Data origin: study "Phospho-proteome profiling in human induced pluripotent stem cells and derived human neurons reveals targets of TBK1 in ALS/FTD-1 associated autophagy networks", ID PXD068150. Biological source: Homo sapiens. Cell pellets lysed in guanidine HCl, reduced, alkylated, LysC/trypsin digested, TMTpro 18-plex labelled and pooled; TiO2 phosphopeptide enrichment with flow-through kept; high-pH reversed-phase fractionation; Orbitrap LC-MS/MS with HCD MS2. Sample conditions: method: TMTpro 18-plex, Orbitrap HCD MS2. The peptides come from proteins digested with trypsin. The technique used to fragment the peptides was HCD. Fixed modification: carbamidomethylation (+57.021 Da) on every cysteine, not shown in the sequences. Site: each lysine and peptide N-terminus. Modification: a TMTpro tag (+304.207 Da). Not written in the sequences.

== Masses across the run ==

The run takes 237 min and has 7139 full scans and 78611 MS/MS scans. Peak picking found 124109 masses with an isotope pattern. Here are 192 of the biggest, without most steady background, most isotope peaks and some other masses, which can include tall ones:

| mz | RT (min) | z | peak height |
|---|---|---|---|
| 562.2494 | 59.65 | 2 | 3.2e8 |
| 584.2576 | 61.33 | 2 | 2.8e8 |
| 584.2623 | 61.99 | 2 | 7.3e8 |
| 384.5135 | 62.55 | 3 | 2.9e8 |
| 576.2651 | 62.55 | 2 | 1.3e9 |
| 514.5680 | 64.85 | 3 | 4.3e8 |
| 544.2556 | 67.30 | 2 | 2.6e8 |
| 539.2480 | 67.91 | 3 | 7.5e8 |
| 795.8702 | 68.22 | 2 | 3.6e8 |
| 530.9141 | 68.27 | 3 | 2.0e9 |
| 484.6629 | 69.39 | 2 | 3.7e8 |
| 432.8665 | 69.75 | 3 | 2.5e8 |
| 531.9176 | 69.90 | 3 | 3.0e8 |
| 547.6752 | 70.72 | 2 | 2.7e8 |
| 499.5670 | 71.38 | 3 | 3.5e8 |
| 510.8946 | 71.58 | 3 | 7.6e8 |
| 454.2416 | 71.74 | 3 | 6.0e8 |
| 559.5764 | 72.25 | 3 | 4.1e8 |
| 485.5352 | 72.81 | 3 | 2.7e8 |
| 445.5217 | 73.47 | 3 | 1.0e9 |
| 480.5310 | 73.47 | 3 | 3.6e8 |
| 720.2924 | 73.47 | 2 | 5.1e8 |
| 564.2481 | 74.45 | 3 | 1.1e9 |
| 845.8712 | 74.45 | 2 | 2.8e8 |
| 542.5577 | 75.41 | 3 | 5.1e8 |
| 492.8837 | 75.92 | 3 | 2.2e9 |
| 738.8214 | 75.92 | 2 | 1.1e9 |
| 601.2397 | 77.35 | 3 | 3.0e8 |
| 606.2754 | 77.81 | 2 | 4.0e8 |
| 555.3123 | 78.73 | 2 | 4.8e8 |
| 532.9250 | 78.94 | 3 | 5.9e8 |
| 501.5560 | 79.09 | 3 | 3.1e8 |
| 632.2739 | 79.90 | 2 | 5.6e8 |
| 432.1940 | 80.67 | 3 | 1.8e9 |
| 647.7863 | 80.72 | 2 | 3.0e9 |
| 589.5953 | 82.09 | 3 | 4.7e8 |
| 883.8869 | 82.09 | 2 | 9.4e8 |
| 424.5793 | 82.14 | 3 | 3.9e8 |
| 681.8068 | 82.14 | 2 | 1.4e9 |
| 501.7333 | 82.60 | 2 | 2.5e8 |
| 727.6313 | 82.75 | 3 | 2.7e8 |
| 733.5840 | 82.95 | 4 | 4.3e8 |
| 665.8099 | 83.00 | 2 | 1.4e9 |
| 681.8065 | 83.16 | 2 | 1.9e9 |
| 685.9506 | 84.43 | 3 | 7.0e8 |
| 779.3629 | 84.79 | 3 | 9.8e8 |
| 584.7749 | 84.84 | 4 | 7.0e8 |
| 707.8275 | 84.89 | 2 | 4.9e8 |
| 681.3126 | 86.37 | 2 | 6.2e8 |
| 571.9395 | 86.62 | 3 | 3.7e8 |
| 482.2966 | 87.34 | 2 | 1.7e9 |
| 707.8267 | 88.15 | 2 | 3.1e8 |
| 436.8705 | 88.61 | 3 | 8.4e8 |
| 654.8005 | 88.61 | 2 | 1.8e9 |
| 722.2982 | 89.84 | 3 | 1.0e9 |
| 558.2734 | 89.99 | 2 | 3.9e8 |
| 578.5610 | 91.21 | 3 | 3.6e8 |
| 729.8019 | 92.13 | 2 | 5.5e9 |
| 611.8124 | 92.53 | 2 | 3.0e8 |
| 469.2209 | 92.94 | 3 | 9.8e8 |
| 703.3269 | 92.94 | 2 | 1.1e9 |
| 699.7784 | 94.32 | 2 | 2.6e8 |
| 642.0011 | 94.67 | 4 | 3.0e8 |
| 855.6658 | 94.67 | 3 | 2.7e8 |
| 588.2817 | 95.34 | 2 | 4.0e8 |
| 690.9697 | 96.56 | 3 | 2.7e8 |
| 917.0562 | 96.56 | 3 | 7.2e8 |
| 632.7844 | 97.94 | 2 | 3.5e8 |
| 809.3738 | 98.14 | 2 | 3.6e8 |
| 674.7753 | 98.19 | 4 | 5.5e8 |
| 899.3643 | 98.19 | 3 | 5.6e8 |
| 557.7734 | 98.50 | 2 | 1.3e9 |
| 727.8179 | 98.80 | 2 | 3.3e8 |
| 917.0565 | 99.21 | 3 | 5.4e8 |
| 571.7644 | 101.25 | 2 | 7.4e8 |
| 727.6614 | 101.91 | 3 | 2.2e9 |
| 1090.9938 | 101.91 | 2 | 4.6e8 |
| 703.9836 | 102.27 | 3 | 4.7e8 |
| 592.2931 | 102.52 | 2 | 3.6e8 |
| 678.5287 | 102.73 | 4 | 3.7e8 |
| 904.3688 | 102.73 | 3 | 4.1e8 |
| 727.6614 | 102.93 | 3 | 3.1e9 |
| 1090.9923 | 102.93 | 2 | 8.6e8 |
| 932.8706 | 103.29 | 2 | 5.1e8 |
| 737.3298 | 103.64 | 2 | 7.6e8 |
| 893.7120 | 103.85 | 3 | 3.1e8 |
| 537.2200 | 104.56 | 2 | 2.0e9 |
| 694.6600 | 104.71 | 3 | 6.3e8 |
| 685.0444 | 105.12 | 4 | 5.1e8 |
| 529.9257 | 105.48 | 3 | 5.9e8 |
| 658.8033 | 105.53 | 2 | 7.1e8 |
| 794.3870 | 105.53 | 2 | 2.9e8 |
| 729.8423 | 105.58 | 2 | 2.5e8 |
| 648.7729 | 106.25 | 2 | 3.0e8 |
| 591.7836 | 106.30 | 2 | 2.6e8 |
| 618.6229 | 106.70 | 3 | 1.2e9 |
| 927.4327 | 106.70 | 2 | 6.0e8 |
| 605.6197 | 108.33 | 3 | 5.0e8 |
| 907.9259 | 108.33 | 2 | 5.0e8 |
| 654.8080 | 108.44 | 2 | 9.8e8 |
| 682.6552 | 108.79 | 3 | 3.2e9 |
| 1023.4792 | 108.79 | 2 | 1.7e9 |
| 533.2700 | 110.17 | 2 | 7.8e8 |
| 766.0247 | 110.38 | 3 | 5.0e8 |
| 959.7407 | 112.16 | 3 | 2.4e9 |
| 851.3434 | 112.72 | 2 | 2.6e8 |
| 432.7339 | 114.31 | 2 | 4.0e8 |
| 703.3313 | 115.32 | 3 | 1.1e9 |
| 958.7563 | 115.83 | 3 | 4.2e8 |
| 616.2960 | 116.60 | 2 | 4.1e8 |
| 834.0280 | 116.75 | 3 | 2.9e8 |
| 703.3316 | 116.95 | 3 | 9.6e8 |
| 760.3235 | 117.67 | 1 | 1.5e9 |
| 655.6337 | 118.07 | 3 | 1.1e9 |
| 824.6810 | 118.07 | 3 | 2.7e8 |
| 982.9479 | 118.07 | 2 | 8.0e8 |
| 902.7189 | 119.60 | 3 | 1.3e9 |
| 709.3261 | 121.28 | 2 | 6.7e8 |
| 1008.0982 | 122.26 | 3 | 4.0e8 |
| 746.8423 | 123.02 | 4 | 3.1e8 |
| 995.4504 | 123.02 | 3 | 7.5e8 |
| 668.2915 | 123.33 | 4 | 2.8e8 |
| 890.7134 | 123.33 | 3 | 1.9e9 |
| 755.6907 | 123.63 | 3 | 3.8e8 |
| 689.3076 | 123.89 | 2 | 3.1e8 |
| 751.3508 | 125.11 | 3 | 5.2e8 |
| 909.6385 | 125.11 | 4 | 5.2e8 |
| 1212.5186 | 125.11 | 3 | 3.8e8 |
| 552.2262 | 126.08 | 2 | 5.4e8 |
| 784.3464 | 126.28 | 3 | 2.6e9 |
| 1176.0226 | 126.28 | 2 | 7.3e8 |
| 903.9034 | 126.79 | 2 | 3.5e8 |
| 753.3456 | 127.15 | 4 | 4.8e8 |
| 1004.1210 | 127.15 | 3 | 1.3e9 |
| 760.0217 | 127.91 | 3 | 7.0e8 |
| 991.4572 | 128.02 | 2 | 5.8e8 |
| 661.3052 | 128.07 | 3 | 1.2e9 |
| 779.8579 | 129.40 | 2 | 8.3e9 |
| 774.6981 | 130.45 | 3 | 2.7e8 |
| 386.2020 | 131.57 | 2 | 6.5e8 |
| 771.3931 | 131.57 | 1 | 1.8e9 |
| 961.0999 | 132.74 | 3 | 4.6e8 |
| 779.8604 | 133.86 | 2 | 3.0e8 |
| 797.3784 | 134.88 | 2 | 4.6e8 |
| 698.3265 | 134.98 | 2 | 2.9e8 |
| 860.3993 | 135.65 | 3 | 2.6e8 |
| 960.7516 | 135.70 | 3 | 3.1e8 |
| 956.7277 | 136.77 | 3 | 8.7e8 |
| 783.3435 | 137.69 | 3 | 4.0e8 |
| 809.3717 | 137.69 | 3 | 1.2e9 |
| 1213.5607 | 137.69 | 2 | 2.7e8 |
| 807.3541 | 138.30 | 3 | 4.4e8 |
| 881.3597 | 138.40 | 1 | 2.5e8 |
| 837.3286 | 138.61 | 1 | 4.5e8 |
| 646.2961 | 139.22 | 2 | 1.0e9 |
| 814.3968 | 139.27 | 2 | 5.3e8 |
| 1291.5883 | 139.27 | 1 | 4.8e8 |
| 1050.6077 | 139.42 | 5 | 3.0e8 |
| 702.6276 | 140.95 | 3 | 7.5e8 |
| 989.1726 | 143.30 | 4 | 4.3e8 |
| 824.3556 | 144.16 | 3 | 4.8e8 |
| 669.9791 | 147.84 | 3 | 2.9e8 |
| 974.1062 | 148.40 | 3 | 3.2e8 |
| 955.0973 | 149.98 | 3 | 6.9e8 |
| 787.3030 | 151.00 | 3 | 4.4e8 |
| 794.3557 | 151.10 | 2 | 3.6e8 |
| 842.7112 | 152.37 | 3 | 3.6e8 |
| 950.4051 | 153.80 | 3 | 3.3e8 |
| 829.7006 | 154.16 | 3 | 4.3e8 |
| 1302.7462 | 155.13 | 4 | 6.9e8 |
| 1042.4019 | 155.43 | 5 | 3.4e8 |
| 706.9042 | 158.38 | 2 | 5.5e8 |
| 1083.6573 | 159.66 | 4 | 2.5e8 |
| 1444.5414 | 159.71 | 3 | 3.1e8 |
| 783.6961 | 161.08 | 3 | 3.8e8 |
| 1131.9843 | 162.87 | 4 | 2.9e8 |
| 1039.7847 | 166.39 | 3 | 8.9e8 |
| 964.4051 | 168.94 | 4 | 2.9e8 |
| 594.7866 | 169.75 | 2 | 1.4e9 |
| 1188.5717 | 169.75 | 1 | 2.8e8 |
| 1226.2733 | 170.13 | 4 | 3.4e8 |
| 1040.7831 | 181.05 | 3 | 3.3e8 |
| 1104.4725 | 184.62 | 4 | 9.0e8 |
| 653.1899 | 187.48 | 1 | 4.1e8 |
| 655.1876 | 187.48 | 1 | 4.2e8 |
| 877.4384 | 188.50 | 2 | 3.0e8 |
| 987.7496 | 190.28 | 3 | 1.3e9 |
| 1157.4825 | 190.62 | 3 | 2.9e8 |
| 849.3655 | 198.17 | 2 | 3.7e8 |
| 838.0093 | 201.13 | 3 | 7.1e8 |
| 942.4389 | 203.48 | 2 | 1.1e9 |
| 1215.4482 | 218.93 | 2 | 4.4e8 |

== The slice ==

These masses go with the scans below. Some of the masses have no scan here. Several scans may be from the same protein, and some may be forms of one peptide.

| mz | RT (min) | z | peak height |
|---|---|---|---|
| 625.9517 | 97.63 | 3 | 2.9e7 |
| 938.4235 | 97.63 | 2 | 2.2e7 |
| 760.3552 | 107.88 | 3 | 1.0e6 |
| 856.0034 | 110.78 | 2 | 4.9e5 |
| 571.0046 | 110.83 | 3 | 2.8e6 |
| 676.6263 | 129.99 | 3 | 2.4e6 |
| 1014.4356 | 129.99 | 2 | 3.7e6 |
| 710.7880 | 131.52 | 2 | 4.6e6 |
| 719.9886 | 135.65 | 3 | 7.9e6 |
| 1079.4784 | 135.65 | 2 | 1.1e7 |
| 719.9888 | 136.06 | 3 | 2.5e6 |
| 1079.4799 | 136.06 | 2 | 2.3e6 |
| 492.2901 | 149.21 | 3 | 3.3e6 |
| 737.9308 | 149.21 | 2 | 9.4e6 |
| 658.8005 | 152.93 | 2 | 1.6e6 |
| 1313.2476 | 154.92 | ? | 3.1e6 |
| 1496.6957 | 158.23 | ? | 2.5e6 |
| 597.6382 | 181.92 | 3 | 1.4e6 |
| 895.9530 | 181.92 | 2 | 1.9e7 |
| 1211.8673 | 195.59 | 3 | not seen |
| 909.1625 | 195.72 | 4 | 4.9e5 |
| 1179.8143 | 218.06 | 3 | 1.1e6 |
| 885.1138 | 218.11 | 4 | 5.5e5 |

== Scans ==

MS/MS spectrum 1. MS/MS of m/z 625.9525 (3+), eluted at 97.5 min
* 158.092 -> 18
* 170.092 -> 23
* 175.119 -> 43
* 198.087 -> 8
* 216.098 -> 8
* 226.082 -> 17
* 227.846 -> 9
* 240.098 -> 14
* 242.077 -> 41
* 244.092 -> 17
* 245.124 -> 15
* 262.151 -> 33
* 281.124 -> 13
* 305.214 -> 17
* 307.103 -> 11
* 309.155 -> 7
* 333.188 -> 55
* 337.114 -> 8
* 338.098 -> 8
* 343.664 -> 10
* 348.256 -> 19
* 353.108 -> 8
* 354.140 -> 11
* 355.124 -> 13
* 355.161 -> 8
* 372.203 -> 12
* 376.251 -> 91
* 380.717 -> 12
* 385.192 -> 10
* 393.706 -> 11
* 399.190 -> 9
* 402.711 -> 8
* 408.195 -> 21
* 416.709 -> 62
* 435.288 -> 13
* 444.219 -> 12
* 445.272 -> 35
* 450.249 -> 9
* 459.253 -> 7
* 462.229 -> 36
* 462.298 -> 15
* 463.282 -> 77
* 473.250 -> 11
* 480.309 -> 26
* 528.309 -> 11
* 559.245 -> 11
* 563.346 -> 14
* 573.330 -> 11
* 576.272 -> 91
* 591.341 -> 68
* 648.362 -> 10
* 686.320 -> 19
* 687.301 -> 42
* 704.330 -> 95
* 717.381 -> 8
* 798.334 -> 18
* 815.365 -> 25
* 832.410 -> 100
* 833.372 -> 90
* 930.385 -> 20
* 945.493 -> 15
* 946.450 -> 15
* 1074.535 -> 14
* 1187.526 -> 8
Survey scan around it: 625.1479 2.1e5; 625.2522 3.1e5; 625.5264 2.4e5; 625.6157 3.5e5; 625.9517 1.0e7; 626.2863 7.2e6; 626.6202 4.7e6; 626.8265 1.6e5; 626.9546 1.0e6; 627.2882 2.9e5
Identified fragments:
175.119 → y1 +R
262.151 → y2 +S
333.188 → y3 +A
462.229 → y4 +E
576.272 → y5 +N
704.330 → y6 +Q
833.372 → y7 +E
946.450 → y8 +L
376.251 → b1 +A
463.282 → b2 +S
591.341 → b3 +Q
648.362 → b4 +G
815.365 → b5 +S[+79.9663]
930.385 → b6 +D
158.092 → y1-NH3
245.124 → y2-NH3
444.219 → y4-H2O
559.245 → y5-NH3
686.320 → y6-H2O
687.301 → y6-NH3
343.664 → y6-H2O++
1187.526 → y11-H3PO4
445.272 → b2-H2O
573.330 → b3-H2O
717.381 → b5-H3PO4
798.334 → b5-NH3
832.410 → b6-H3PO4
945.493 → b7-H3PO4
1074.535 → b8-H3PO4
348.256 → a1
435.288 → a2
563.346 → a3
198.087 → internal-SQ-H2O
216.098 → internal-SQ
226.082 → internal-NE-H2O
244.092 → internal-NE
305.214 → tag ion
Peptide: ASQGS[+79.9663]DLEQNEASR
Estimated probability: 0.99
From: Selenocysteine insertion sequence-binding protein 2 (SECISBP2, Q96T21)

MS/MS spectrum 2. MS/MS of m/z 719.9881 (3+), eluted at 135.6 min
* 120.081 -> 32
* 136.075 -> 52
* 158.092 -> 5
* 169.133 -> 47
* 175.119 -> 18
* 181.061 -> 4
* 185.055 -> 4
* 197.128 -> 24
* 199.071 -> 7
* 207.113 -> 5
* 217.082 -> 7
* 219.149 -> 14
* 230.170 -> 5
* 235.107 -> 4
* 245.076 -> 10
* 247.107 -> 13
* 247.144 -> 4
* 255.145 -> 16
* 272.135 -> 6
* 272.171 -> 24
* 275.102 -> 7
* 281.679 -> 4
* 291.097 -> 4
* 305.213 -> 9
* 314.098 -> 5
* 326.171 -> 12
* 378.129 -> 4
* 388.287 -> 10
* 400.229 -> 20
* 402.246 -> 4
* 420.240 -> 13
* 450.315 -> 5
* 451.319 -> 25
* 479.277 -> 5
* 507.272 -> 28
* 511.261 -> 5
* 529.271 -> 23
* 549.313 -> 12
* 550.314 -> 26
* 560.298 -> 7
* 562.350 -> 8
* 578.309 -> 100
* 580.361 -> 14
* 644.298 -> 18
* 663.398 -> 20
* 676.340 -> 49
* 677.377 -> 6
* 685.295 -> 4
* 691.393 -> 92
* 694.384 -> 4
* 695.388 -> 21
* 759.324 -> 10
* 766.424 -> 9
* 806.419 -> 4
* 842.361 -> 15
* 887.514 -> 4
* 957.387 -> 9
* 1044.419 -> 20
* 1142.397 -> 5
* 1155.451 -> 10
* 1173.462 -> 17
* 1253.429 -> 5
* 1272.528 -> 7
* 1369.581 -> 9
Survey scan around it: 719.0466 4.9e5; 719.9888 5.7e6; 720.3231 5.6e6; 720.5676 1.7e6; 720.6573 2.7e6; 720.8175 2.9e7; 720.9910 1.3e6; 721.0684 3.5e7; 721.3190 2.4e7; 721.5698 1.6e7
Identified fragments:
175.119 → y1 +R
272.171 → y2 +P
400.229 → y4 +GA
529.271 → y5 +E
644.298 → y6 +D
759.324 → y7 +D
1142.397 → y10 +SDT[+79.9663]
420.240 → b1 +D
507.272 → b2 +S
578.309 → b3 +A
691.393 → b4 +I
887.514 → b6 +PV
158.092 → y1-NH3
255.145 → y2-NH3
511.261 → y5-H2O
842.361 → y8-H3PO4
957.387 → y9-H3PO4
1044.419 → y10-H3PO4
1173.462 → y11-H3PO4
1253.429 → y11-H2O
1272.528 → y12-H3PO4
1369.581 → y13-H3PO4
685.295 → y13-H3PO4++
560.298 → b3-H2O
479.277 → a2
550.314 → a3
663.398 → a4
169.133 → internal-PV-CO
197.128 → internal-PV
199.071 → internal-ES-H2O
217.082 → internal-ES
245.076 → internal-DE
326.171 → internal-PVE
305.213 → tag ion
Peptide: DSAIPVESDT[+79.9663]DDEGAPR
Estimated probability: 0.98
From: 60S ribosomal export protein NMD3 (NMD3, Q96D46)

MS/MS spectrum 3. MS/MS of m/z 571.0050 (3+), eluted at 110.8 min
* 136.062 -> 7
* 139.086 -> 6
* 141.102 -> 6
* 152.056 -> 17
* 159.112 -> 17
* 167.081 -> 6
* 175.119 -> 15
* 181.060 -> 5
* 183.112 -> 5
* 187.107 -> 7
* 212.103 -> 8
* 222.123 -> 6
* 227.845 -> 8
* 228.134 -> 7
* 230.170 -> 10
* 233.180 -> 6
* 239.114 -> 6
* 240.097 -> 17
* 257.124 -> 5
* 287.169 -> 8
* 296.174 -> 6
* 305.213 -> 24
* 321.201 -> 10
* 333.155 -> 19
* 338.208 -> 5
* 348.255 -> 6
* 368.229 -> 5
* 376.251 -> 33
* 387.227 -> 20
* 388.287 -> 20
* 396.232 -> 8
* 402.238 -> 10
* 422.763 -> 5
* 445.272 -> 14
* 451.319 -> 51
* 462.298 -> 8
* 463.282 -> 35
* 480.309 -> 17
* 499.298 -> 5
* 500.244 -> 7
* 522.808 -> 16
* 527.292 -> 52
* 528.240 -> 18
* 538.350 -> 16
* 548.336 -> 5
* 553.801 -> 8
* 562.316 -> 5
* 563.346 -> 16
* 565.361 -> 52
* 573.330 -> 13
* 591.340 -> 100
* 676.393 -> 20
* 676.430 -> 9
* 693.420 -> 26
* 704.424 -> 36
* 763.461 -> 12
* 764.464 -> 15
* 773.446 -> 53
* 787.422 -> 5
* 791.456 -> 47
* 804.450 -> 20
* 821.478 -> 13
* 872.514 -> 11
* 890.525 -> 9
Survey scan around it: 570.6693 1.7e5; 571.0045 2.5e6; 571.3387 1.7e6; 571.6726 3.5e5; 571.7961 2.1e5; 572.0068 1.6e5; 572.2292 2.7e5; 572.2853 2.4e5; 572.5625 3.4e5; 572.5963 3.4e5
Identified fragments:
451.319 → y1 +K
565.361 → y2 +N
693.420 → y3 +Q
821.478 → y4 +Q
376.251 → b1 +A
463.282 → b2 +S
591.340 → b3 +Q
704.424 → b4 +L
791.456 → b5 +S
890.525 → b6 +V
548.336 → y2-NH3
676.393 → y3-NH3
804.450 → y4-NH3
445.272 → b2-H2O
573.330 → b3-H2O
773.446 → b5-H2O
872.514 → b6-H2O
348.255 → a1
563.346 → a3
676.430 → a4
763.461 → a5
159.112 → internal-SV-CO
187.107 → internal-SV
228.134 → internal-VQ
257.124 → internal-QQ
305.213 → tag ion
Peptide: ASQLSVQQNK
Estimated probability: 0.99
From: Zinc finger CCCH domain-containing protein 11A (ZC3H11A, O75152) (or a close relative)

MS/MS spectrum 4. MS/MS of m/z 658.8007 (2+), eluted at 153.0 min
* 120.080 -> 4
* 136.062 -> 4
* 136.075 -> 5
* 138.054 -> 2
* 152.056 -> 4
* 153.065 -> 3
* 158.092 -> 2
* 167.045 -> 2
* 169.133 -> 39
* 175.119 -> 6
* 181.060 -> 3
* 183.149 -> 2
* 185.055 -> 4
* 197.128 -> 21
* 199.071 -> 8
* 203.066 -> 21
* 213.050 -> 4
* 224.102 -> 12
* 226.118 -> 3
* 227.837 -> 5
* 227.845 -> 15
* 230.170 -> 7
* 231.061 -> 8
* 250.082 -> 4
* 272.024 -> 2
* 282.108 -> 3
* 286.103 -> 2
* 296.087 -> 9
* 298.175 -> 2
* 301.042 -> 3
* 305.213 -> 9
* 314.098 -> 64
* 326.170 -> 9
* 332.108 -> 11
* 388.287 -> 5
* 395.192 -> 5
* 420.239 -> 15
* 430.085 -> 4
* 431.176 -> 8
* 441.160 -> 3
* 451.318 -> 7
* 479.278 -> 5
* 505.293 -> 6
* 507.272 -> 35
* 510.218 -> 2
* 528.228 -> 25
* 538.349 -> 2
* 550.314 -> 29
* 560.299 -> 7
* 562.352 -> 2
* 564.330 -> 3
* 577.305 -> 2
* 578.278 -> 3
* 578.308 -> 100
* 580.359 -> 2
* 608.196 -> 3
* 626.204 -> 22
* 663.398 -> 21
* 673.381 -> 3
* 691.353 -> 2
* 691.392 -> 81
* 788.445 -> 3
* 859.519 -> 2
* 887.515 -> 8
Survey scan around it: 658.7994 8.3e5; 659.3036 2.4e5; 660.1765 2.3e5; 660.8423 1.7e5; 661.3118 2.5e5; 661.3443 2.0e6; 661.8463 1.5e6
Compared with scan 2, the neutral mass is about 841.36 Da lighter. Shared peaks include that scan's b1, b2, b3, b4 and b6. Shifted by that mass: scan 2's y10 to 301.042 (y2 here).
Identified fragments:
301.042 → y2 +S[+79.9663]D
430.085 → y3 +E
626.204 → y5 +PV
420.239 → b1 +D
507.272 → b2 +S
578.308 → b3 +A
691.392 → b4 +I
788.445 → b5 +P
887.515 → b6 +V
203.066 → y2-H3PO4
332.108 → y3-H3PO4
431.176 → y4-H3PO4
528.228 → y5-H3PO4
608.196 → y5-H2O
560.299 → b3-H2O
673.381 → b4-H2O
479.278 → a2
550.314 → a3
663.398 → a4
859.519 → a6
169.133 → internal-PV-CO
197.128 → internal-PV
326.170 → internal-PVE
305.213 → tag ion
Peptide: DSAIPVES[+79.9663]D
Estimated probability: 0.99
From: 60S ribosomal export protein NMD3 (NMD3, Q96D46)

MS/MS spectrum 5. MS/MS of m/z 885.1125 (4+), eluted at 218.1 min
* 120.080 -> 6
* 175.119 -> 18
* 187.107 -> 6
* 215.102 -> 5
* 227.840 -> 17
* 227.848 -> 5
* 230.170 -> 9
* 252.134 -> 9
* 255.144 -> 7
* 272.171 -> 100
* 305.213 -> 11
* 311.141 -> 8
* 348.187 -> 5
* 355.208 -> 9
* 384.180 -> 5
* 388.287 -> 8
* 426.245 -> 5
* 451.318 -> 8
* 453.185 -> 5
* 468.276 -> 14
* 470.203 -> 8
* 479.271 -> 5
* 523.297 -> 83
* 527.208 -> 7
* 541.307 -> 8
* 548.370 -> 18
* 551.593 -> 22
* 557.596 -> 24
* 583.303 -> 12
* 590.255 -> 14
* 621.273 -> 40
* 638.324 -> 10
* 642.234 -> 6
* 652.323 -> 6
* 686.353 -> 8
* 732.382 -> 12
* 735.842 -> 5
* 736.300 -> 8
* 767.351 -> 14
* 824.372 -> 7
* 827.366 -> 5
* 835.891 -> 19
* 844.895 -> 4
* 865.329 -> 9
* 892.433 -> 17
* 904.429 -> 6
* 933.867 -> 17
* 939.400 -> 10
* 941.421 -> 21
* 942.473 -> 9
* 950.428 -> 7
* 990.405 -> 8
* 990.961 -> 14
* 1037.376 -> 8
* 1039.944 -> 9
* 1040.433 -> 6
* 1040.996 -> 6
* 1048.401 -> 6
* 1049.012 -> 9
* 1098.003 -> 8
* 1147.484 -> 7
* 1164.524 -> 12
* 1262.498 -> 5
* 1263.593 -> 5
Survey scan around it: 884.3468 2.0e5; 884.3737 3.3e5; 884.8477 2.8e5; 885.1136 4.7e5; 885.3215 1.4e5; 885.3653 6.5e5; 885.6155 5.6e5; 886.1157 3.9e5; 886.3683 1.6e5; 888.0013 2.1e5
Identified fragments:
175.119 → y1 +R
272.171 → y2 +P
453.185 → y3 +T[+79.9663]
621.273 → y5 +PA
311.141 → y5++
736.300 → y6 +D
468.276 → b1 +Y
583.303 → b2 +D
865.329 → b4 +S[+79.9663]D
1037.376 → b6 +GD
933.867 → b10++
990.405 → b11++ +L
1039.944 → b12++ +V
255.144 → y2-NH3
355.208 → y3-H3PO4
426.245 → y4-H3PO4
523.297 → y5-H3PO4
638.324 → y6-H3PO4
1048.401 → y9-H3PO4
1147.484 → y10-H3PO4
1262.498 → y11-H3PO4
652.323 → b3-H3PO4
767.351 → b4-H3PO4
824.372 → b5-H3PO4
939.400 → b6-H3PO4
686.353 → b7-H3PO4++
827.366 → b9-H3PO4++
941.421 → b11-H3PO4++
990.961 → b12-H3PO4++
1098.003 → b14-H3PO4++
187.107 → internal-VD-CO
215.102 → internal-VD
305.213 → tag ion
Peptide: YDS[+79.9663]DGDKS[+79.9663]DDLVVDVS[+79.9663]NEDPAT[+79.9663]PR
Estimated probability: 0.98
From: Transducin-like enhancer protein 3 (TLE3, Q04726)

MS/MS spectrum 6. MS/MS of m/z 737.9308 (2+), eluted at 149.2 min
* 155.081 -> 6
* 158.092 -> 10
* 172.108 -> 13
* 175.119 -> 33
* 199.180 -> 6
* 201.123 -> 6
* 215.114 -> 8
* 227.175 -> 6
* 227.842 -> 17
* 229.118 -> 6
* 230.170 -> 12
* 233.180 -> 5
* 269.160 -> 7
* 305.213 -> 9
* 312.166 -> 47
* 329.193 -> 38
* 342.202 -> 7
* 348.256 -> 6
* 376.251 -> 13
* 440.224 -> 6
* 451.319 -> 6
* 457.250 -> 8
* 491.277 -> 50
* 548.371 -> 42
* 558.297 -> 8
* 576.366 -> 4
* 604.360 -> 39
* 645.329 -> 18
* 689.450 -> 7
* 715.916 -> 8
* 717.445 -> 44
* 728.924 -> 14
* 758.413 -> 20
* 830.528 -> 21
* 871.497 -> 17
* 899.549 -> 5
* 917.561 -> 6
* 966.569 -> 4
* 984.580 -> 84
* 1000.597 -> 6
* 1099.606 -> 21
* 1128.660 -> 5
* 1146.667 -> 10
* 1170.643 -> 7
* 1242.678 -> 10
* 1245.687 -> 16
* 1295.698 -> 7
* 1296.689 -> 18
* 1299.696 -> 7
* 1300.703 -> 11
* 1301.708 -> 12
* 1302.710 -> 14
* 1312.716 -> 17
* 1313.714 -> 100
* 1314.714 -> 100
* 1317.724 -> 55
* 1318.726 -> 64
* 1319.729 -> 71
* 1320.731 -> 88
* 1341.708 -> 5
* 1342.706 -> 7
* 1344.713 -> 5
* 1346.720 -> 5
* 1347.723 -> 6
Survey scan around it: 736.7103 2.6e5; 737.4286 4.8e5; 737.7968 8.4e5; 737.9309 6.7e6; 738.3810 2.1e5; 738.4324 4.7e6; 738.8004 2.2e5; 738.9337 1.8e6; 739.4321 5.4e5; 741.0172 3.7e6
Identified fragments:
175.119 → y1 +R
329.193 → y3 +PG
457.250 → y4 +Q
558.297 → y5 +T
645.329 → y6 +S
758.413 → y7 +L
871.497 → y8 +L
984.580 → y9 +L
1099.606 → y10 +D
376.251 → b1 +A
491.277 → b2 +D
604.360 → b3 +L
717.445 → b4 +L
830.528 → b5 +L
917.561 → b6 +S
1146.667 → b8 +TQ
158.092 → y1-NH3
215.114 → y2-NH3
312.166 → y3-NH3
440.224 → y4-NH3
966.569 → y9-H2O
899.549 → b6-H2O
1000.597 → b7-H2O
1128.660 → b8-H2O
348.256 → a1
576.366 → a3
689.450 → a4
728.924 → precursor-H2O++
155.081 → internal-PG
199.180 → internal-LL-CO
201.123 → internal-LS
227.175 → internal-LL
229.118 → internal-DL
342.202 → internal-DLL
305.213 → tag ion
Peptide: ADLLLSTQPGR
Estimated probability: 0.99
From: Amino acid transporter heavy chain SLC3A2 (SLC3A2, P08195)

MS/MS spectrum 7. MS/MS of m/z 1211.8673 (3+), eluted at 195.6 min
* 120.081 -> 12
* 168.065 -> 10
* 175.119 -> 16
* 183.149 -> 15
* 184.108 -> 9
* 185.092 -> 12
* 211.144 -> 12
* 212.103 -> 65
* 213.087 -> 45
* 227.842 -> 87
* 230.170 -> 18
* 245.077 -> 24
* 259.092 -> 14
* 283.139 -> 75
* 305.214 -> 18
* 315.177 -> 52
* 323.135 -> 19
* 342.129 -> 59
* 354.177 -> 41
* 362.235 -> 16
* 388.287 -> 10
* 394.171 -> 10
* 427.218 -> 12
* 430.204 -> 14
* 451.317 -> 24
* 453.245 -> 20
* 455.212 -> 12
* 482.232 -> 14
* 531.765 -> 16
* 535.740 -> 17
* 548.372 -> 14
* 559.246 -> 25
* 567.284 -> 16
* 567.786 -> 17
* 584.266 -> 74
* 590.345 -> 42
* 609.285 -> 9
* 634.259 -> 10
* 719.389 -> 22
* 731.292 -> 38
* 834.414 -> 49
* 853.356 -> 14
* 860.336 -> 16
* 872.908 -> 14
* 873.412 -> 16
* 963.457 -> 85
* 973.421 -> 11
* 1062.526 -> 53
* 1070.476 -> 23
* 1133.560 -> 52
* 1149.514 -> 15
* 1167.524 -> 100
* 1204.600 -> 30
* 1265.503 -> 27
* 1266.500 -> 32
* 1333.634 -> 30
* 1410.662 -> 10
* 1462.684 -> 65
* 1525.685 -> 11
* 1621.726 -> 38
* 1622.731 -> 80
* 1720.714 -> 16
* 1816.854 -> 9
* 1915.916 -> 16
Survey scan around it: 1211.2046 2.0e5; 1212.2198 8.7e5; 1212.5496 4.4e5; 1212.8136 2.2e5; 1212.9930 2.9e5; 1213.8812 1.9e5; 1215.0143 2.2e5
Identified fragments:
175.119 → y1 +R
1265.503 → y11
362.235 → b1 +G
590.345 → b3 +ID
719.389 → b4 +E
834.414 → b5 +D
963.457 → b6 +E
1062.526 → b7 +V
1133.560 → b8 +A
1204.600 → b9 +A
1333.634 → b10 +E
1462.684 → b11 +E
315.177 → y3-H3PO4
430.204 → y4-H3PO4
559.246 → y5-H3PO4
731.292 → y7-H3PO4
860.336 → y8-H3PO4
973.421 → y9-H3PO4
1070.476 → y10-H3PO4
535.740 → y10-H3PO4++
1167.524 → y11-H3PO4
584.266 → y11-H3PO4++
1621.726 → y15-H3PO4
183.149 → internal-IP-CO
184.108 → internal-PN-CO
185.092 → internal-PD-CO
211.144 → internal-IP
212.103 → internal-PN
213.087 → internal-PD
245.077 → internal-DE
259.092 → internal-EE
283.139 → internal-PNA
342.129 → internal-PDE
354.177 → internal-PNAA
453.245 → internal-PNAAV
455.212 → internal-PDEI
609.285 → internal-PPLEGD
305.214 → tag ion
1266.500 → y11 13C
Peptide: GIDEDEVAAEEPNAAVPDEIPPLEGDEDAS[+79.9663]R
Estimated probability: 0.90
From: Heat shock protein HSP 90-beta (HSP90AB1, P08238)

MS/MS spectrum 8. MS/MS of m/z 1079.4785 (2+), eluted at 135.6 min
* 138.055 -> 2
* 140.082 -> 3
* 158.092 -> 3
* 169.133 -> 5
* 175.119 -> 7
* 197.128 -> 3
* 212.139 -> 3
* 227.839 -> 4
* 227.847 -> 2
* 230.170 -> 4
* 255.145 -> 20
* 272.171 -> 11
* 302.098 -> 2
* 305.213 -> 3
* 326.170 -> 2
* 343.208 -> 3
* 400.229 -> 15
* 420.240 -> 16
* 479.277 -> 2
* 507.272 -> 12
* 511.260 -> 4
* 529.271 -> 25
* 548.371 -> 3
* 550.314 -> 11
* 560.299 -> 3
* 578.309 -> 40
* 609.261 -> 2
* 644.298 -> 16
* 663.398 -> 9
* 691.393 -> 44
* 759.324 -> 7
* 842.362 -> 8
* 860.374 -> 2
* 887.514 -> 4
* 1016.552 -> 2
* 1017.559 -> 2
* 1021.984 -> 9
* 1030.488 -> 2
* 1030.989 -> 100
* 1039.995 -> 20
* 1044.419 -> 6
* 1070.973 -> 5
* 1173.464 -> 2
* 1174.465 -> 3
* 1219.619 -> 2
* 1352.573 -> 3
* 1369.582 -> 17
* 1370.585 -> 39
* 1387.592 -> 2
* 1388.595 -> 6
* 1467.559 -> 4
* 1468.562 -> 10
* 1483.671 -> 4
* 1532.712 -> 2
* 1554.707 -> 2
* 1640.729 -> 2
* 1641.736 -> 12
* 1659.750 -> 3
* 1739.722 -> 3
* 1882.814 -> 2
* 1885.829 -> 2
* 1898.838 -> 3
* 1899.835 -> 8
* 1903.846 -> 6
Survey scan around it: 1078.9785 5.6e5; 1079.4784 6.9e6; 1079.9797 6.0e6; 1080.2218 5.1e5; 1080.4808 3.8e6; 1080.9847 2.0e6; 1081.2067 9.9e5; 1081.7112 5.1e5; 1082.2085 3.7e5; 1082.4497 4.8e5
Same neutral mass as scan 2, at another charge and at about the same time. A modification may sit on another residue here, which would move the fragments between the two sites. Shared peaks include that scan's b4, b6, y1, y2, y4, y5, y6 and y7.
Identified fragments:
175.119 → y1 +R
272.171 → y2 +P
343.208 → y3 +A
400.229 → y4 +G
529.271 → y5 +E
644.298 → y6 +D
759.324 → y7 +D
860.374 → y8 +T
1467.559 → y13
420.240 → b1 +D
507.272 → b2 +S
578.309 → b3 +A
691.393 → b4 +I
887.514 → b6 +PV
1016.552 → b7 +E
158.092 → y1-NH3
255.145 → y2-NH3
511.260 → y5-H2O
842.362 → y8-H2O
1044.419 → y10-H3PO4
1173.464 → y11-H3PO4
1369.582 → y13-H3PO4
1640.729 → y16-H3PO4
560.299 → b3-H2O
479.277 → a2
550.314 → a3
663.398 → a4
1030.488 → precursor-H3PO4++
1070.973 → precursor-NH3++
169.133 → internal-PV-CO
197.128 → internal-PV
302.098 → internal-DEG
326.170 → internal-PVE
305.213 → tag ion
1017.559 → b7 13C
1174.465 → y11-H3PO4 13C
Peptide: DSAIPVES[+79.9663]DTDDEGAPR
Estimated probability: 0.85
Close rivals: DSAIPVESDT[+79.9663]DDEGAPR, 0.15
Same sequence; the site is what is uncertain.
From: 60S ribosomal export protein NMD3 (NMD3, Q96D46)

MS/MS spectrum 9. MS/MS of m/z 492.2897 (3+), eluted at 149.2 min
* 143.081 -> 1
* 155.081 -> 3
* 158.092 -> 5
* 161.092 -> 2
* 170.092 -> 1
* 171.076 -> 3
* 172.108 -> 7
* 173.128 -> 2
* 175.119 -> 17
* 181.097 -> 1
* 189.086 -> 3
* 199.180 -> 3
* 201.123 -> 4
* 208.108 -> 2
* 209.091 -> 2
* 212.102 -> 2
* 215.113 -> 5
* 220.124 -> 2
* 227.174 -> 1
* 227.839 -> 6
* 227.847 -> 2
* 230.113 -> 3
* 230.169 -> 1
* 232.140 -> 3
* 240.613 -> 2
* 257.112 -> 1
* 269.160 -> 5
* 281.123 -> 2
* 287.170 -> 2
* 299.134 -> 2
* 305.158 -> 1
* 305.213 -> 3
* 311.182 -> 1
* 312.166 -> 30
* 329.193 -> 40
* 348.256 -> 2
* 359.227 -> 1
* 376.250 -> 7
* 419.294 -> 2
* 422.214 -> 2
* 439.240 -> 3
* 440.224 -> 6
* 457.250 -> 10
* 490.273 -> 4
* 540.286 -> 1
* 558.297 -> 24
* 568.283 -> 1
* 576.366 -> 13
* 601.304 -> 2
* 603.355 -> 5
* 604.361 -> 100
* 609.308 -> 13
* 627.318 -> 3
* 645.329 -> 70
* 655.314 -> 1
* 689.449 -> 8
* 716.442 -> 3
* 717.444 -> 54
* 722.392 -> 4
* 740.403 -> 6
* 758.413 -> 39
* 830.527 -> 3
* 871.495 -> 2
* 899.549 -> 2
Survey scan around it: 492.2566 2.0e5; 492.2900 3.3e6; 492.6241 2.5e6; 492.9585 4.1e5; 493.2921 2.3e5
The same neutral mass as scan 6, in a different charge state and at about the same time. Recurring here: scan 6's b5, y1, y3, y4, y5, y6, y7 and y8.
Identified fragments:
175.119 → y1 +R
232.140 → y2 +G
329.193 → y3 +P
457.250 → y4 +Q
558.297 → y5 +T
645.329 → y6 +S
758.413 → y7 +L
871.495 → y8 +L
376.250 → b1 +A
604.361 → b3 +DL
717.444 → b4 +L
830.527 → b5 +L
158.092 → y1-NH3
215.113 → y2-NH3
311.182 → y3-H2O
312.166 → y3-NH3
439.240 → y4-H2O
440.224 → y4-NH3
540.286 → y5-H2O
627.318 → y6-H2O
740.403 → y7-H2O
899.549 → b6-H2O
348.256 → a1
576.366 → a3
689.449 → a4
155.081 → internal-PG
161.092 → internal-ST-CO
171.076 → internal-ST-H2O
173.128 → internal-LS-CO
189.086 → internal-ST
199.180 → internal-LL-CO
201.123 → internal-LS
212.102 → internal-TQ-H2O
227.174 → internal-LL
230.113 → internal-TQ
305.213 → tag ion
Peptide: ADLLLSTQPGR
Estimated probability: 0.99
From: Amino acid transporter heavy chain SLC3A2 (SLC3A2, P08195)

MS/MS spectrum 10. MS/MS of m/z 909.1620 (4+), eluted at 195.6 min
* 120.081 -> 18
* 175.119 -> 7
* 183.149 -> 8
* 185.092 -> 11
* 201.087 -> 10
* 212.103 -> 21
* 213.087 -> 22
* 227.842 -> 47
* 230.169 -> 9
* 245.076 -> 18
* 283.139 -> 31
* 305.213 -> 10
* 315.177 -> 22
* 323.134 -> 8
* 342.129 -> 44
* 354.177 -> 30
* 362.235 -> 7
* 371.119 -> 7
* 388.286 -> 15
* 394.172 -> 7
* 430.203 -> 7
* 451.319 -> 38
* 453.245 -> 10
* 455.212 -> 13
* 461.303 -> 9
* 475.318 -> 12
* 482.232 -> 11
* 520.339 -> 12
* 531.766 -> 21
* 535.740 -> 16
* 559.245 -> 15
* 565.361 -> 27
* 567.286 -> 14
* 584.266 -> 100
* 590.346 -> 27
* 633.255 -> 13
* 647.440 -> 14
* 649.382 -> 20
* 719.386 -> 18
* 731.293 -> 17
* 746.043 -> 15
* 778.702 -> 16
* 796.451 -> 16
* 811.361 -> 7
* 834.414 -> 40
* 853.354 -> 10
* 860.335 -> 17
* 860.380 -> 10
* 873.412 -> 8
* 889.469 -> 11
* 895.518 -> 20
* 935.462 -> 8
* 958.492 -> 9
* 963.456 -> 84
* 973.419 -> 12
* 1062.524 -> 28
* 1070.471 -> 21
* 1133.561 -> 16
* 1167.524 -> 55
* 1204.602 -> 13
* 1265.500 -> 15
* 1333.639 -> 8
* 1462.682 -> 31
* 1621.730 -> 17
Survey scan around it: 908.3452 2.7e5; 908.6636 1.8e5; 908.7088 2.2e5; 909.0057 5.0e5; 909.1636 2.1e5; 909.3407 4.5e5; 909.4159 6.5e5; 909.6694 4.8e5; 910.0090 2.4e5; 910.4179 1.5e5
The same neutral mass as scan 7, at another charge and at about the same time. Recurring here: scan 7's b6, b7, b8, b9, b10, b11, y1 and y11.
Identified fragments:
175.119 → y1 +R
1265.500 → y11
633.255 → y11++
362.235 → b1 +G
475.318 → b2 +I
590.346 → b3 +D
719.386 → b4 +E
834.414 → b5 +D
963.456 → b6 +E
1062.524 → b7 +V
1133.561 → b8 +A
1204.602 → b9 +A
1333.639 → b10 +E
1462.682 → b11 +E
315.177 → y3-H3PO4
430.203 → y4-H3PO4
559.245 → y5-H3PO4
731.293 → y7-H3PO4
860.335 → y8-H3PO4
973.419 → y9-H3PO4
1070.471 → y10-H3PO4
535.740 → y10-H3PO4++
1167.524 → y11-H3PO4
584.266 → y11-H3PO4++
1621.730 → y15-H3PO4
811.361 → y15-H3PO4++
935.462 → a6
185.092 → internal-PD-CO
201.087 → internal-AE
212.103 → internal-PN
213.087 → internal-PD
245.076 → internal-DE
283.139 → internal-PNA
342.129 → internal-PDE
354.177 → internal-PNAA
453.245 → internal-PNAAV
455.212 → internal-PDEI
305.213 → tag ion
Peptide: GIDEDEVAAEEPNAAVPDEIPPLEGDEDAS[+79.9663]R
Estimated probability: 0.99
From: Heat shock protein HSP 90-beta (HSP90AB1, P08238)

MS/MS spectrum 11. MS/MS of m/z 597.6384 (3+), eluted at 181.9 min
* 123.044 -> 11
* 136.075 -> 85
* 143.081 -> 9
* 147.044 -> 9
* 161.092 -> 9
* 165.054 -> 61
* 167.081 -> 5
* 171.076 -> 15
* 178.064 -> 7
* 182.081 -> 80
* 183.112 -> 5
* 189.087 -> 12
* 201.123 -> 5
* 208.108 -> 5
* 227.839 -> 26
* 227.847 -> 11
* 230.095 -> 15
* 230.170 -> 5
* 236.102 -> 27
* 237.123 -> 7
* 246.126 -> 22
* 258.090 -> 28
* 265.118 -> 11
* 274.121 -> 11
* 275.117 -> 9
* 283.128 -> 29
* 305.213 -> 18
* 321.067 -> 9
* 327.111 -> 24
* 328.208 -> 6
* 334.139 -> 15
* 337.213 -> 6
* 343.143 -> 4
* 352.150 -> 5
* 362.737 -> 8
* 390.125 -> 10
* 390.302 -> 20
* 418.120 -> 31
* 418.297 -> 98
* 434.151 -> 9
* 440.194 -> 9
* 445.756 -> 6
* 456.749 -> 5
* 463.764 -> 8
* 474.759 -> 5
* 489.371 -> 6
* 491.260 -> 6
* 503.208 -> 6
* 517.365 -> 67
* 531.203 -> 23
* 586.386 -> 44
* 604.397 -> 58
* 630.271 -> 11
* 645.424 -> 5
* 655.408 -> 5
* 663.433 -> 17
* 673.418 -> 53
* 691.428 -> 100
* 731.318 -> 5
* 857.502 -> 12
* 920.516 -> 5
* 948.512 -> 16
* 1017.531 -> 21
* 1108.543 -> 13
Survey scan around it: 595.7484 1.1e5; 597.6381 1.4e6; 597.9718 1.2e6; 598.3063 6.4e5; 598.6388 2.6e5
Identified fragments:
182.081 → y1 +Y
283.128 → y2 +T
418.297 → b1 +L
517.365 → b2 +V
604.397 → b3 +S
691.428 → b4 +S
948.512 → b6 +PC
1108.543 → b7 +C
265.118 → y2-H2O
352.150 → y3-H2O
586.386 → b3-H2O
673.418 → b4-H2O
390.302 → a1
489.371 → a2
663.433 → a4
920.516 → a6
161.092 → internal-TS-CO
171.076 → internal-TS-H2O
183.112 → internal-VT-H2O
189.087 → internal-TS
201.123 → internal-VT
230.095 → internal-PC-CO
246.126 → internal-CI-CO
258.090 → internal-PC
274.121 → internal-CI
321.067 → internal-CC
418.120 → internal-PCC
434.151 → internal-CCI
531.203 → internal-PCCI
630.271 → internal-PCCIV
731.318 → internal-PCCIVT
136.075 → immonium Y
305.213 → tag ion
Peptide: LVSSPCCIVTSTY
Estimated probability: 0.99
From: Heat shock protein HSP 90-beta (HSP90AB1, P08238) (or a close relative)

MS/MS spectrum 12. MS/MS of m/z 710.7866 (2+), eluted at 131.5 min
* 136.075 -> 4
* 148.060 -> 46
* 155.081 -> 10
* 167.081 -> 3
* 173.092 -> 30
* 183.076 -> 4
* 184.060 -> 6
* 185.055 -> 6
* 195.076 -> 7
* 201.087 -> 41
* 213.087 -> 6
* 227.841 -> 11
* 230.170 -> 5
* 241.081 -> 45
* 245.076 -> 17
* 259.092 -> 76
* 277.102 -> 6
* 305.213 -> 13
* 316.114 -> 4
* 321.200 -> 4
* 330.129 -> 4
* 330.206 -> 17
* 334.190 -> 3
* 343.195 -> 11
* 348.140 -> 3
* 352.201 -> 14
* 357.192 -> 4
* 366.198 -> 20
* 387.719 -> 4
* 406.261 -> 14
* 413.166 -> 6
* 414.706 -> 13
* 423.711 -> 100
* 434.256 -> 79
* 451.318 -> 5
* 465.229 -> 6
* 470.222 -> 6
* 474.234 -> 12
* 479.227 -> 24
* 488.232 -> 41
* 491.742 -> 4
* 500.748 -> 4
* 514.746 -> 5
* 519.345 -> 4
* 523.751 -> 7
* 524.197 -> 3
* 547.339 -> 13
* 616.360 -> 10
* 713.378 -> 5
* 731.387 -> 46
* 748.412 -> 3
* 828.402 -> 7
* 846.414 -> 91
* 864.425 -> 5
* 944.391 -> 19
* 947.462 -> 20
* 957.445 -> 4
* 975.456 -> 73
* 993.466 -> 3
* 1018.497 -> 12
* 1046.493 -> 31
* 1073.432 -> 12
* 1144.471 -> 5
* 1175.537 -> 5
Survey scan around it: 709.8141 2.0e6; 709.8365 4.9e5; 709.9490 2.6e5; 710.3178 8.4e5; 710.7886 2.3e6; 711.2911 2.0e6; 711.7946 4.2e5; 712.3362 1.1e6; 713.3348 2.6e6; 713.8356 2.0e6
Identified fragments:
148.060 → y1 +E
277.102 → y2 +E
348.140 → y3 +A
434.256 → b1 +E
547.339 → b2 +I
944.391 → b5 +S[+79.9663]DD
1073.432 → b6 +E
1144.471 → b7 +A
259.092 → y2-H2O
330.129 → y3-H2O
616.360 → b3-H3PO4
731.387 → b4-H3PO4
846.414 → b5-H3PO4
975.456 → b6-H3PO4
1046.493 → b7-H3PO4
1175.537 → b8-H3PO4
406.261 → a1
519.345 → a2
173.092 → internal-EA-CO
183.076 → internal-EA-H2O
201.087 → internal-EA
245.076 → internal-DE
316.114 → internal-DEA
305.213 → tag ion
Peptide: EIS[+79.9663]DDEAEE
Estimated probability: 0.99
From: Heat shock protein HSP 90-beta (HSP90AB1, P08238) (or a close relative)

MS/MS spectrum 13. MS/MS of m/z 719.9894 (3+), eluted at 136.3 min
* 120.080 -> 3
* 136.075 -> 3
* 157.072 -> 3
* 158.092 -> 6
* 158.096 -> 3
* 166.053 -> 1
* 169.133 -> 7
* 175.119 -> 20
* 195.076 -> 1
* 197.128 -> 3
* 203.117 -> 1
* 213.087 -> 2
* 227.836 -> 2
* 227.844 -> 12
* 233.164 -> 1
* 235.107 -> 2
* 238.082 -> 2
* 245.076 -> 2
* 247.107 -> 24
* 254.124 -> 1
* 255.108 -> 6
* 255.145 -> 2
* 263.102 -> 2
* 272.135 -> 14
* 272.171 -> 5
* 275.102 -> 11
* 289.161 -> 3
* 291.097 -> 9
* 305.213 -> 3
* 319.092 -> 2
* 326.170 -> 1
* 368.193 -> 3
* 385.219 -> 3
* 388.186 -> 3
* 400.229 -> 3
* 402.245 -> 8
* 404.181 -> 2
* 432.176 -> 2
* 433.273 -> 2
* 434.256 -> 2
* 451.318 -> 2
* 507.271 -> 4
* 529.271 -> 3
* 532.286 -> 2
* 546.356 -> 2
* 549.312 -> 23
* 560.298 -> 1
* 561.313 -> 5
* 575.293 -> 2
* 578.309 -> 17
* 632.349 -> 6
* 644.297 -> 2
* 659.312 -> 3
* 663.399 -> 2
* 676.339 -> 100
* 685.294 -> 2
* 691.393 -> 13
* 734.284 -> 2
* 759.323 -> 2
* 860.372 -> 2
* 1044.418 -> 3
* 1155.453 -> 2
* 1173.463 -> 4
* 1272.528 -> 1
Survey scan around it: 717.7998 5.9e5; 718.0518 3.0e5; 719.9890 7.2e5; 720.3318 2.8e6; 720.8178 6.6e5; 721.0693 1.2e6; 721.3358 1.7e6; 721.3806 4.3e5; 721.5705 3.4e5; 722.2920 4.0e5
The same precursor as scan 2. A modification may sit on another residue here, which would move the fragments between the two sites. Shared peaks include scan 2's b3, b4, y1, y2, y4, y5, y6 and y7.
Identified fragments:
175.119 → y1 +R
272.171 → y2 +P
400.229 → y4 +GA
529.271 → y5 +E
644.297 → y6 +D
759.323 → y7 +D
860.372 → y8 +T
734.284 → y13++
507.271 → b2 +DS
578.309 → b3 +A
691.393 → b4 +I
158.092 → y1-NH3
255.145 → y2-NH3
1044.418 → y10-H3PO4
1173.463 → y11-H3PO4
1272.528 → y12-H3PO4
685.294 → y13-H3PO4++
560.298 → b3-H2O
663.399 → a4
326.170 → internal-PVE
305.213 → tag ion
Peptide: DSAIPVES[+79.9663]DTDDEGAPR
Estimated probability: 0.95
From: 60S ribosomal export protein NMD3 (NMD3, Q96D46)

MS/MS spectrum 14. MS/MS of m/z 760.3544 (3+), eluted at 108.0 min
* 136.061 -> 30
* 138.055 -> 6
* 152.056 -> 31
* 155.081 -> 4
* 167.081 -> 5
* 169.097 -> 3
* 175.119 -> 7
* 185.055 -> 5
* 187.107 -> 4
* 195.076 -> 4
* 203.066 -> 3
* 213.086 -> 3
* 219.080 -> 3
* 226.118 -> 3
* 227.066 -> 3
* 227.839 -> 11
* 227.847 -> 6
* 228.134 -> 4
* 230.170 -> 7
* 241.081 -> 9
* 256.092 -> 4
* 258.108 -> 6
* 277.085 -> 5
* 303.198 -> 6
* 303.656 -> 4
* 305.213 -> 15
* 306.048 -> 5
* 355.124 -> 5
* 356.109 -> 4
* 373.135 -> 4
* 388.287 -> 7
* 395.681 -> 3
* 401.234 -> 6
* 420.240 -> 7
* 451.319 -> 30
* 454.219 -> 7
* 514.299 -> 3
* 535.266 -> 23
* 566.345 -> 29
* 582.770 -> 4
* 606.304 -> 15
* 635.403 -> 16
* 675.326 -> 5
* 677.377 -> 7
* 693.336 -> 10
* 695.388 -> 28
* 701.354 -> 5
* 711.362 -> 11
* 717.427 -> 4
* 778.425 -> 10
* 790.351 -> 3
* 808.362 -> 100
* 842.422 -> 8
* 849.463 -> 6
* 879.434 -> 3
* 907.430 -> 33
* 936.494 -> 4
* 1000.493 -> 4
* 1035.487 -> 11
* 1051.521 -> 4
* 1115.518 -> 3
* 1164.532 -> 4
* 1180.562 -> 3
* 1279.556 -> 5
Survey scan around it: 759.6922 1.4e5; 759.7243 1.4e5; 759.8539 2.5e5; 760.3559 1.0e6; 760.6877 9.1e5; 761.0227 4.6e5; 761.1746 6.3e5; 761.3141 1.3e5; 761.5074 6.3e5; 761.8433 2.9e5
Identified fragments:
451.319 → y1 +K
566.345 → y2 +D
695.388 → y3 +E
842.422 → y4 +M[+15.9949]
1000.493 → y6 +SA
1115.518 → y7 +D
420.240 → b1 +D
535.266 → b2 +D
606.304 → b3 +A
693.336 → b4 +S
808.362 → b5 +D
907.430 → b6 +V
1035.487 → b7 +Q
1164.532 → b8 +E
1279.556 → b9 +D
677.377 → y3-H2O
778.425 → y4-CH4SO
849.463 → y5-CH4SO
936.494 → y6-CH4SO
1051.521 → y7-CH4SO
1180.562 → y8-CH4SO
675.326 → b4-H2O
790.351 → b5-H2O
879.434 → a6
185.055 → internal-SD-H2O
203.066 → internal-SD
219.080 → internal-AM[+15.9949]
228.134 → internal-VQ
258.108 → internal-QE
277.085 → internal-M[+15.9949]E
355.124 → internal-QED-H2O
373.135 → internal-QED
305.213 → tag ion
Peptide: DDASDVQEDSAM[+15.9949]EDK
Estimated probability: 0.99
From: E3 ubiquitin-protein ligase DZIP3 (DZIP3, Q86Y13)

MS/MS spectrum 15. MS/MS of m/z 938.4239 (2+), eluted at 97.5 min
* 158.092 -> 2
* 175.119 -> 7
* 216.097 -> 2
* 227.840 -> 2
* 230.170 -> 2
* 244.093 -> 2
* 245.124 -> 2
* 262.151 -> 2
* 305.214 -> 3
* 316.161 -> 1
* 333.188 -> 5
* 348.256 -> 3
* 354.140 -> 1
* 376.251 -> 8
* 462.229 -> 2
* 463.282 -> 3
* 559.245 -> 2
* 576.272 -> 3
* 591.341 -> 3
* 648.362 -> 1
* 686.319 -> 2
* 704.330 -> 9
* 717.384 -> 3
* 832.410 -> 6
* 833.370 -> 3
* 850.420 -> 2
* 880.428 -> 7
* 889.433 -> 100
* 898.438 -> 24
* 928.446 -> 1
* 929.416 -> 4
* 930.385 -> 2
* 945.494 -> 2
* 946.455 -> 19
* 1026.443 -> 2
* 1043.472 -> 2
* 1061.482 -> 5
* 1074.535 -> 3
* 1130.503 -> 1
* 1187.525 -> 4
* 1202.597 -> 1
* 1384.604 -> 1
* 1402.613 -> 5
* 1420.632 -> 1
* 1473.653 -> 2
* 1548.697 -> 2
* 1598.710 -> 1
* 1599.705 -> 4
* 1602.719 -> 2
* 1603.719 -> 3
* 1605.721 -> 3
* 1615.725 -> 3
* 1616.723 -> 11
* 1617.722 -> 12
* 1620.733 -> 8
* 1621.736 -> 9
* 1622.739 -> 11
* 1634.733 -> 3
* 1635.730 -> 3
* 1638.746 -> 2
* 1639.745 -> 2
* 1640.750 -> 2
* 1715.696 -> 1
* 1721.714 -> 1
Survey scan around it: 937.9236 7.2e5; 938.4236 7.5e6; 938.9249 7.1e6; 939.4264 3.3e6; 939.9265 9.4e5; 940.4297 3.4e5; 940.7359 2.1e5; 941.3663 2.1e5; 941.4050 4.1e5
Same neutral mass as scan 1, at another charge and at about the same time. Shared peaks include scan 1's y1, y2, y3, y4, y5, y6, y7 and y8.
Identified fragments:
175.119 → y1 +R
262.151 → y2 +S
333.188 → y3 +A
462.229 → y4 +E
576.272 → y5 +N
704.330 → y6 +Q
833.370 → y7 +E
946.455 → y8 +L
1061.482 → y9 +D
376.251 → b1 +A
463.282 → b2 +S
591.341 → b3 +Q
648.362 → b4 +G
930.385 → b6 +S[+79.9663]D
1043.472 → b7 +L
158.092 → y1-NH3
245.124 → y2-NH3
316.161 → y3-NH3
559.245 → y5-NH3
686.319 → y6-H2O
928.446 → y8-H2O
1130.503 → y10-H3PO4
1187.525 → y11-H3PO4
1402.613 → y13-H3PO4
717.384 → b5-H3PO4
832.410 → b6-H3PO4
945.494 → b7-H3PO4
1026.443 → b7-NH3
1074.535 → b8-H3PO4
1202.597 → b9-H3PO4
348.256 → a1
889.433 → precursor-H3PO4++
929.416 → precursor-H2O++
216.097 → internal-SQ
244.093 → internal-NE
305.214 → tag ion
Peptide: ASQGS[+79.9663]DLEQNEASR
Estimated probability: 0.99
From: Selenocysteine insertion sequence-binding protein 2 (SECISBP2, Q96T21)

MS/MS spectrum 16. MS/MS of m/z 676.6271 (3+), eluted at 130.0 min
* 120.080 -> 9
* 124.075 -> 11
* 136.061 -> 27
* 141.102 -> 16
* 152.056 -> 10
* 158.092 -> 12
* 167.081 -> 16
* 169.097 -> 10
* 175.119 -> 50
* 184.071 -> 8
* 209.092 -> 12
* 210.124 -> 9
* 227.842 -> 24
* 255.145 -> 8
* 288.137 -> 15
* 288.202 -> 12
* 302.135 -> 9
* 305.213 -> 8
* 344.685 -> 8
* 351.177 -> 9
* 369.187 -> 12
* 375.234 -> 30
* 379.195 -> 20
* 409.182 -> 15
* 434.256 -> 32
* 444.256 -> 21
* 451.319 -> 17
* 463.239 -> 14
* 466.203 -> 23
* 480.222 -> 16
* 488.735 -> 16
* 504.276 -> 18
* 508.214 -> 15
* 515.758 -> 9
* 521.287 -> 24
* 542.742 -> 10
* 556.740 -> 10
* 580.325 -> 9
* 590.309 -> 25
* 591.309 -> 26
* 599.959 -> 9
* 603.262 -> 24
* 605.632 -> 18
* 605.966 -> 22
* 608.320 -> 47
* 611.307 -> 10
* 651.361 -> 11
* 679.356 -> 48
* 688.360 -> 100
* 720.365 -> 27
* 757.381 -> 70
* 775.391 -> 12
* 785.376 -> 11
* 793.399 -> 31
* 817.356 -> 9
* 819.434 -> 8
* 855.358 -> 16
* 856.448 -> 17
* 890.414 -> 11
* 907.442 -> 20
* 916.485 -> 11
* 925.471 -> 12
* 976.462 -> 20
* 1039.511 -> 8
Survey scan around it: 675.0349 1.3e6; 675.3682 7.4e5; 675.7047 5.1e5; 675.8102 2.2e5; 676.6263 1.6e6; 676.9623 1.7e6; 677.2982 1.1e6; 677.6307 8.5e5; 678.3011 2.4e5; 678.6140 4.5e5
Identified fragments:
175.119 → y1 +R
288.202 → y2 +L
375.234 → y3 +S
504.276 → y4 +E
591.309 → y5 +S
688.360 → y6 +P
344.685 → y6++
855.358 → y7 +S[+79.9663]
434.256 → b1 +E
521.287 → b2 +S
608.320 → b3 +S
679.356 → b4 +A
793.399 → b5 +N
907.442 → b6 +N
158.092 → y1-NH3
757.381 → y7-H3PO4
379.195 → y7-H3PO4++
856.448 → y8-H3PO4
590.309 → b3-H2O
775.391 → b5-H2O
890.414 → b6-NH3
976.462 → b7-H3PO4
580.325 → a3
651.361 → a4
305.213 → tag ion
Peptide: ESSANNS[+79.9663]VS[+79.9663]PSESLR
Estimated probability: 0.99
From: Transducin-like enhancer protein 3 (TLE3, Q04726)

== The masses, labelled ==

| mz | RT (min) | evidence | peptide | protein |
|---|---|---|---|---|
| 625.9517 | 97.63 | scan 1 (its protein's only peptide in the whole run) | ASQGS[+79.9663]DLEQNEASR | SECISBP2 (rests on one peptide) |
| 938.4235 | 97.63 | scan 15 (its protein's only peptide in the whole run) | ASQGS[+79.9663]DLEQNEASR | SECISBP2 (rests on one peptide) |
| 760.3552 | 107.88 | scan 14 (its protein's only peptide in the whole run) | DDASDVQEDSAM[+15.9949]EDK | DZIP3 (rests on one peptide) |
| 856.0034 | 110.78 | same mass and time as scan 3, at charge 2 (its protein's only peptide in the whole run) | ASQLSVQQNK | ZC3H11A (or a close relative) (rests on one peptide) |
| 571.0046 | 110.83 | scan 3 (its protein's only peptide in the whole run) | ASQLSVQQNK | ZC3H11A (or a close relative) (rests on one peptide) |
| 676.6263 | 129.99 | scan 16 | ESSANNS[+79.9663]VS[+79.9663]PSESLR | TLE3 |
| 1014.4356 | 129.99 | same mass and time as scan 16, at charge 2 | ESSANNS[+79.9663]VS[+79.9663]PSESLR | TLE3 |
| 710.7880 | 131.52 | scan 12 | EIS[+79.9663]DDEAEE | HSP90AB1 (or a close relative) |
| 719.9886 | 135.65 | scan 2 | DSAIPVESDT[+79.9663]DDEGAPR | NMD3 |
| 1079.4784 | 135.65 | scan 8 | DSAIPVES[+79.9663]DTDDEGAPR (site uncertain) | NMD3 |
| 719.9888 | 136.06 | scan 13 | DSAIPVES[+79.9663]DTDDEGAPR | NMD3 |
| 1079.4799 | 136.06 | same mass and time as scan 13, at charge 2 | DSAIPVES[+79.9663]DTDDEGAPR | NMD3 |
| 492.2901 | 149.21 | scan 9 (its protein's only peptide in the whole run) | ADLLLSTQPGR | SLC3A2 (rests on one peptide) |
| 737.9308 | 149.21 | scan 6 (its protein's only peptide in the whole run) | ADLLLSTQPGR | SLC3A2 (rests on one peptide) |
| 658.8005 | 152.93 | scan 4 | DSAIPVES[+79.9663]D | NMD3 |
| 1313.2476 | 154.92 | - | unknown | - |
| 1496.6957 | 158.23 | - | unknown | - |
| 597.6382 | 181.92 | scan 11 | LVSSPCCIVTSTY | HSP90AB1 (or a close relative) |
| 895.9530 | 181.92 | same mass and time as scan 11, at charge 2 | LVSSPCCIVTSTY | HSP90AB1 (or a close relative) |
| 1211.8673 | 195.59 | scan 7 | GIDEDEVAAEEPNAAVPDEIPPLEGDEDAS[+79.9663]R | HSP90AB1 |
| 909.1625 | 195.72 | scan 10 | GIDEDEVAAEEPNAAVPDEIPPLEGDEDAS[+79.9663]R | HSP90AB1 |
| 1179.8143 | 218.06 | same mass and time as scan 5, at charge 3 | YDS[+79.9663]DGDKS[+79.9663]DDLVVDVS[+79.9663]NEDPAT[+79.9663]PR | TLE3 |
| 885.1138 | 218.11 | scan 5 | YDS[+79.9663]DGDKS[+79.9663]DDLVVDVS[+79.9663]NEDPAT[+79.9663]PR | TLE3 |

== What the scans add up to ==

- Scans 2, 4, 8 and 13: 2 peptides of 60S ribosomal export protein NMD3 (NMD3, Q96D46). These scans cover residues 461-477 of its 503 residues.
- Scans 5 and 16: 2 peptides of Transducin-like enhancer protein 3 (TLE3, Q04726). These scans cover residues 195-209 and 238-261 of its 772 residues.
- Scans 7, 10, 11 and 12: 3 peptides of Heat shock protein HSP 90-beta (HSP90AB1, P08238). These scans cover residues 224-232, 584-596 and 689-719 of its 724 residues. 2 of the peptides could also come from a close relative.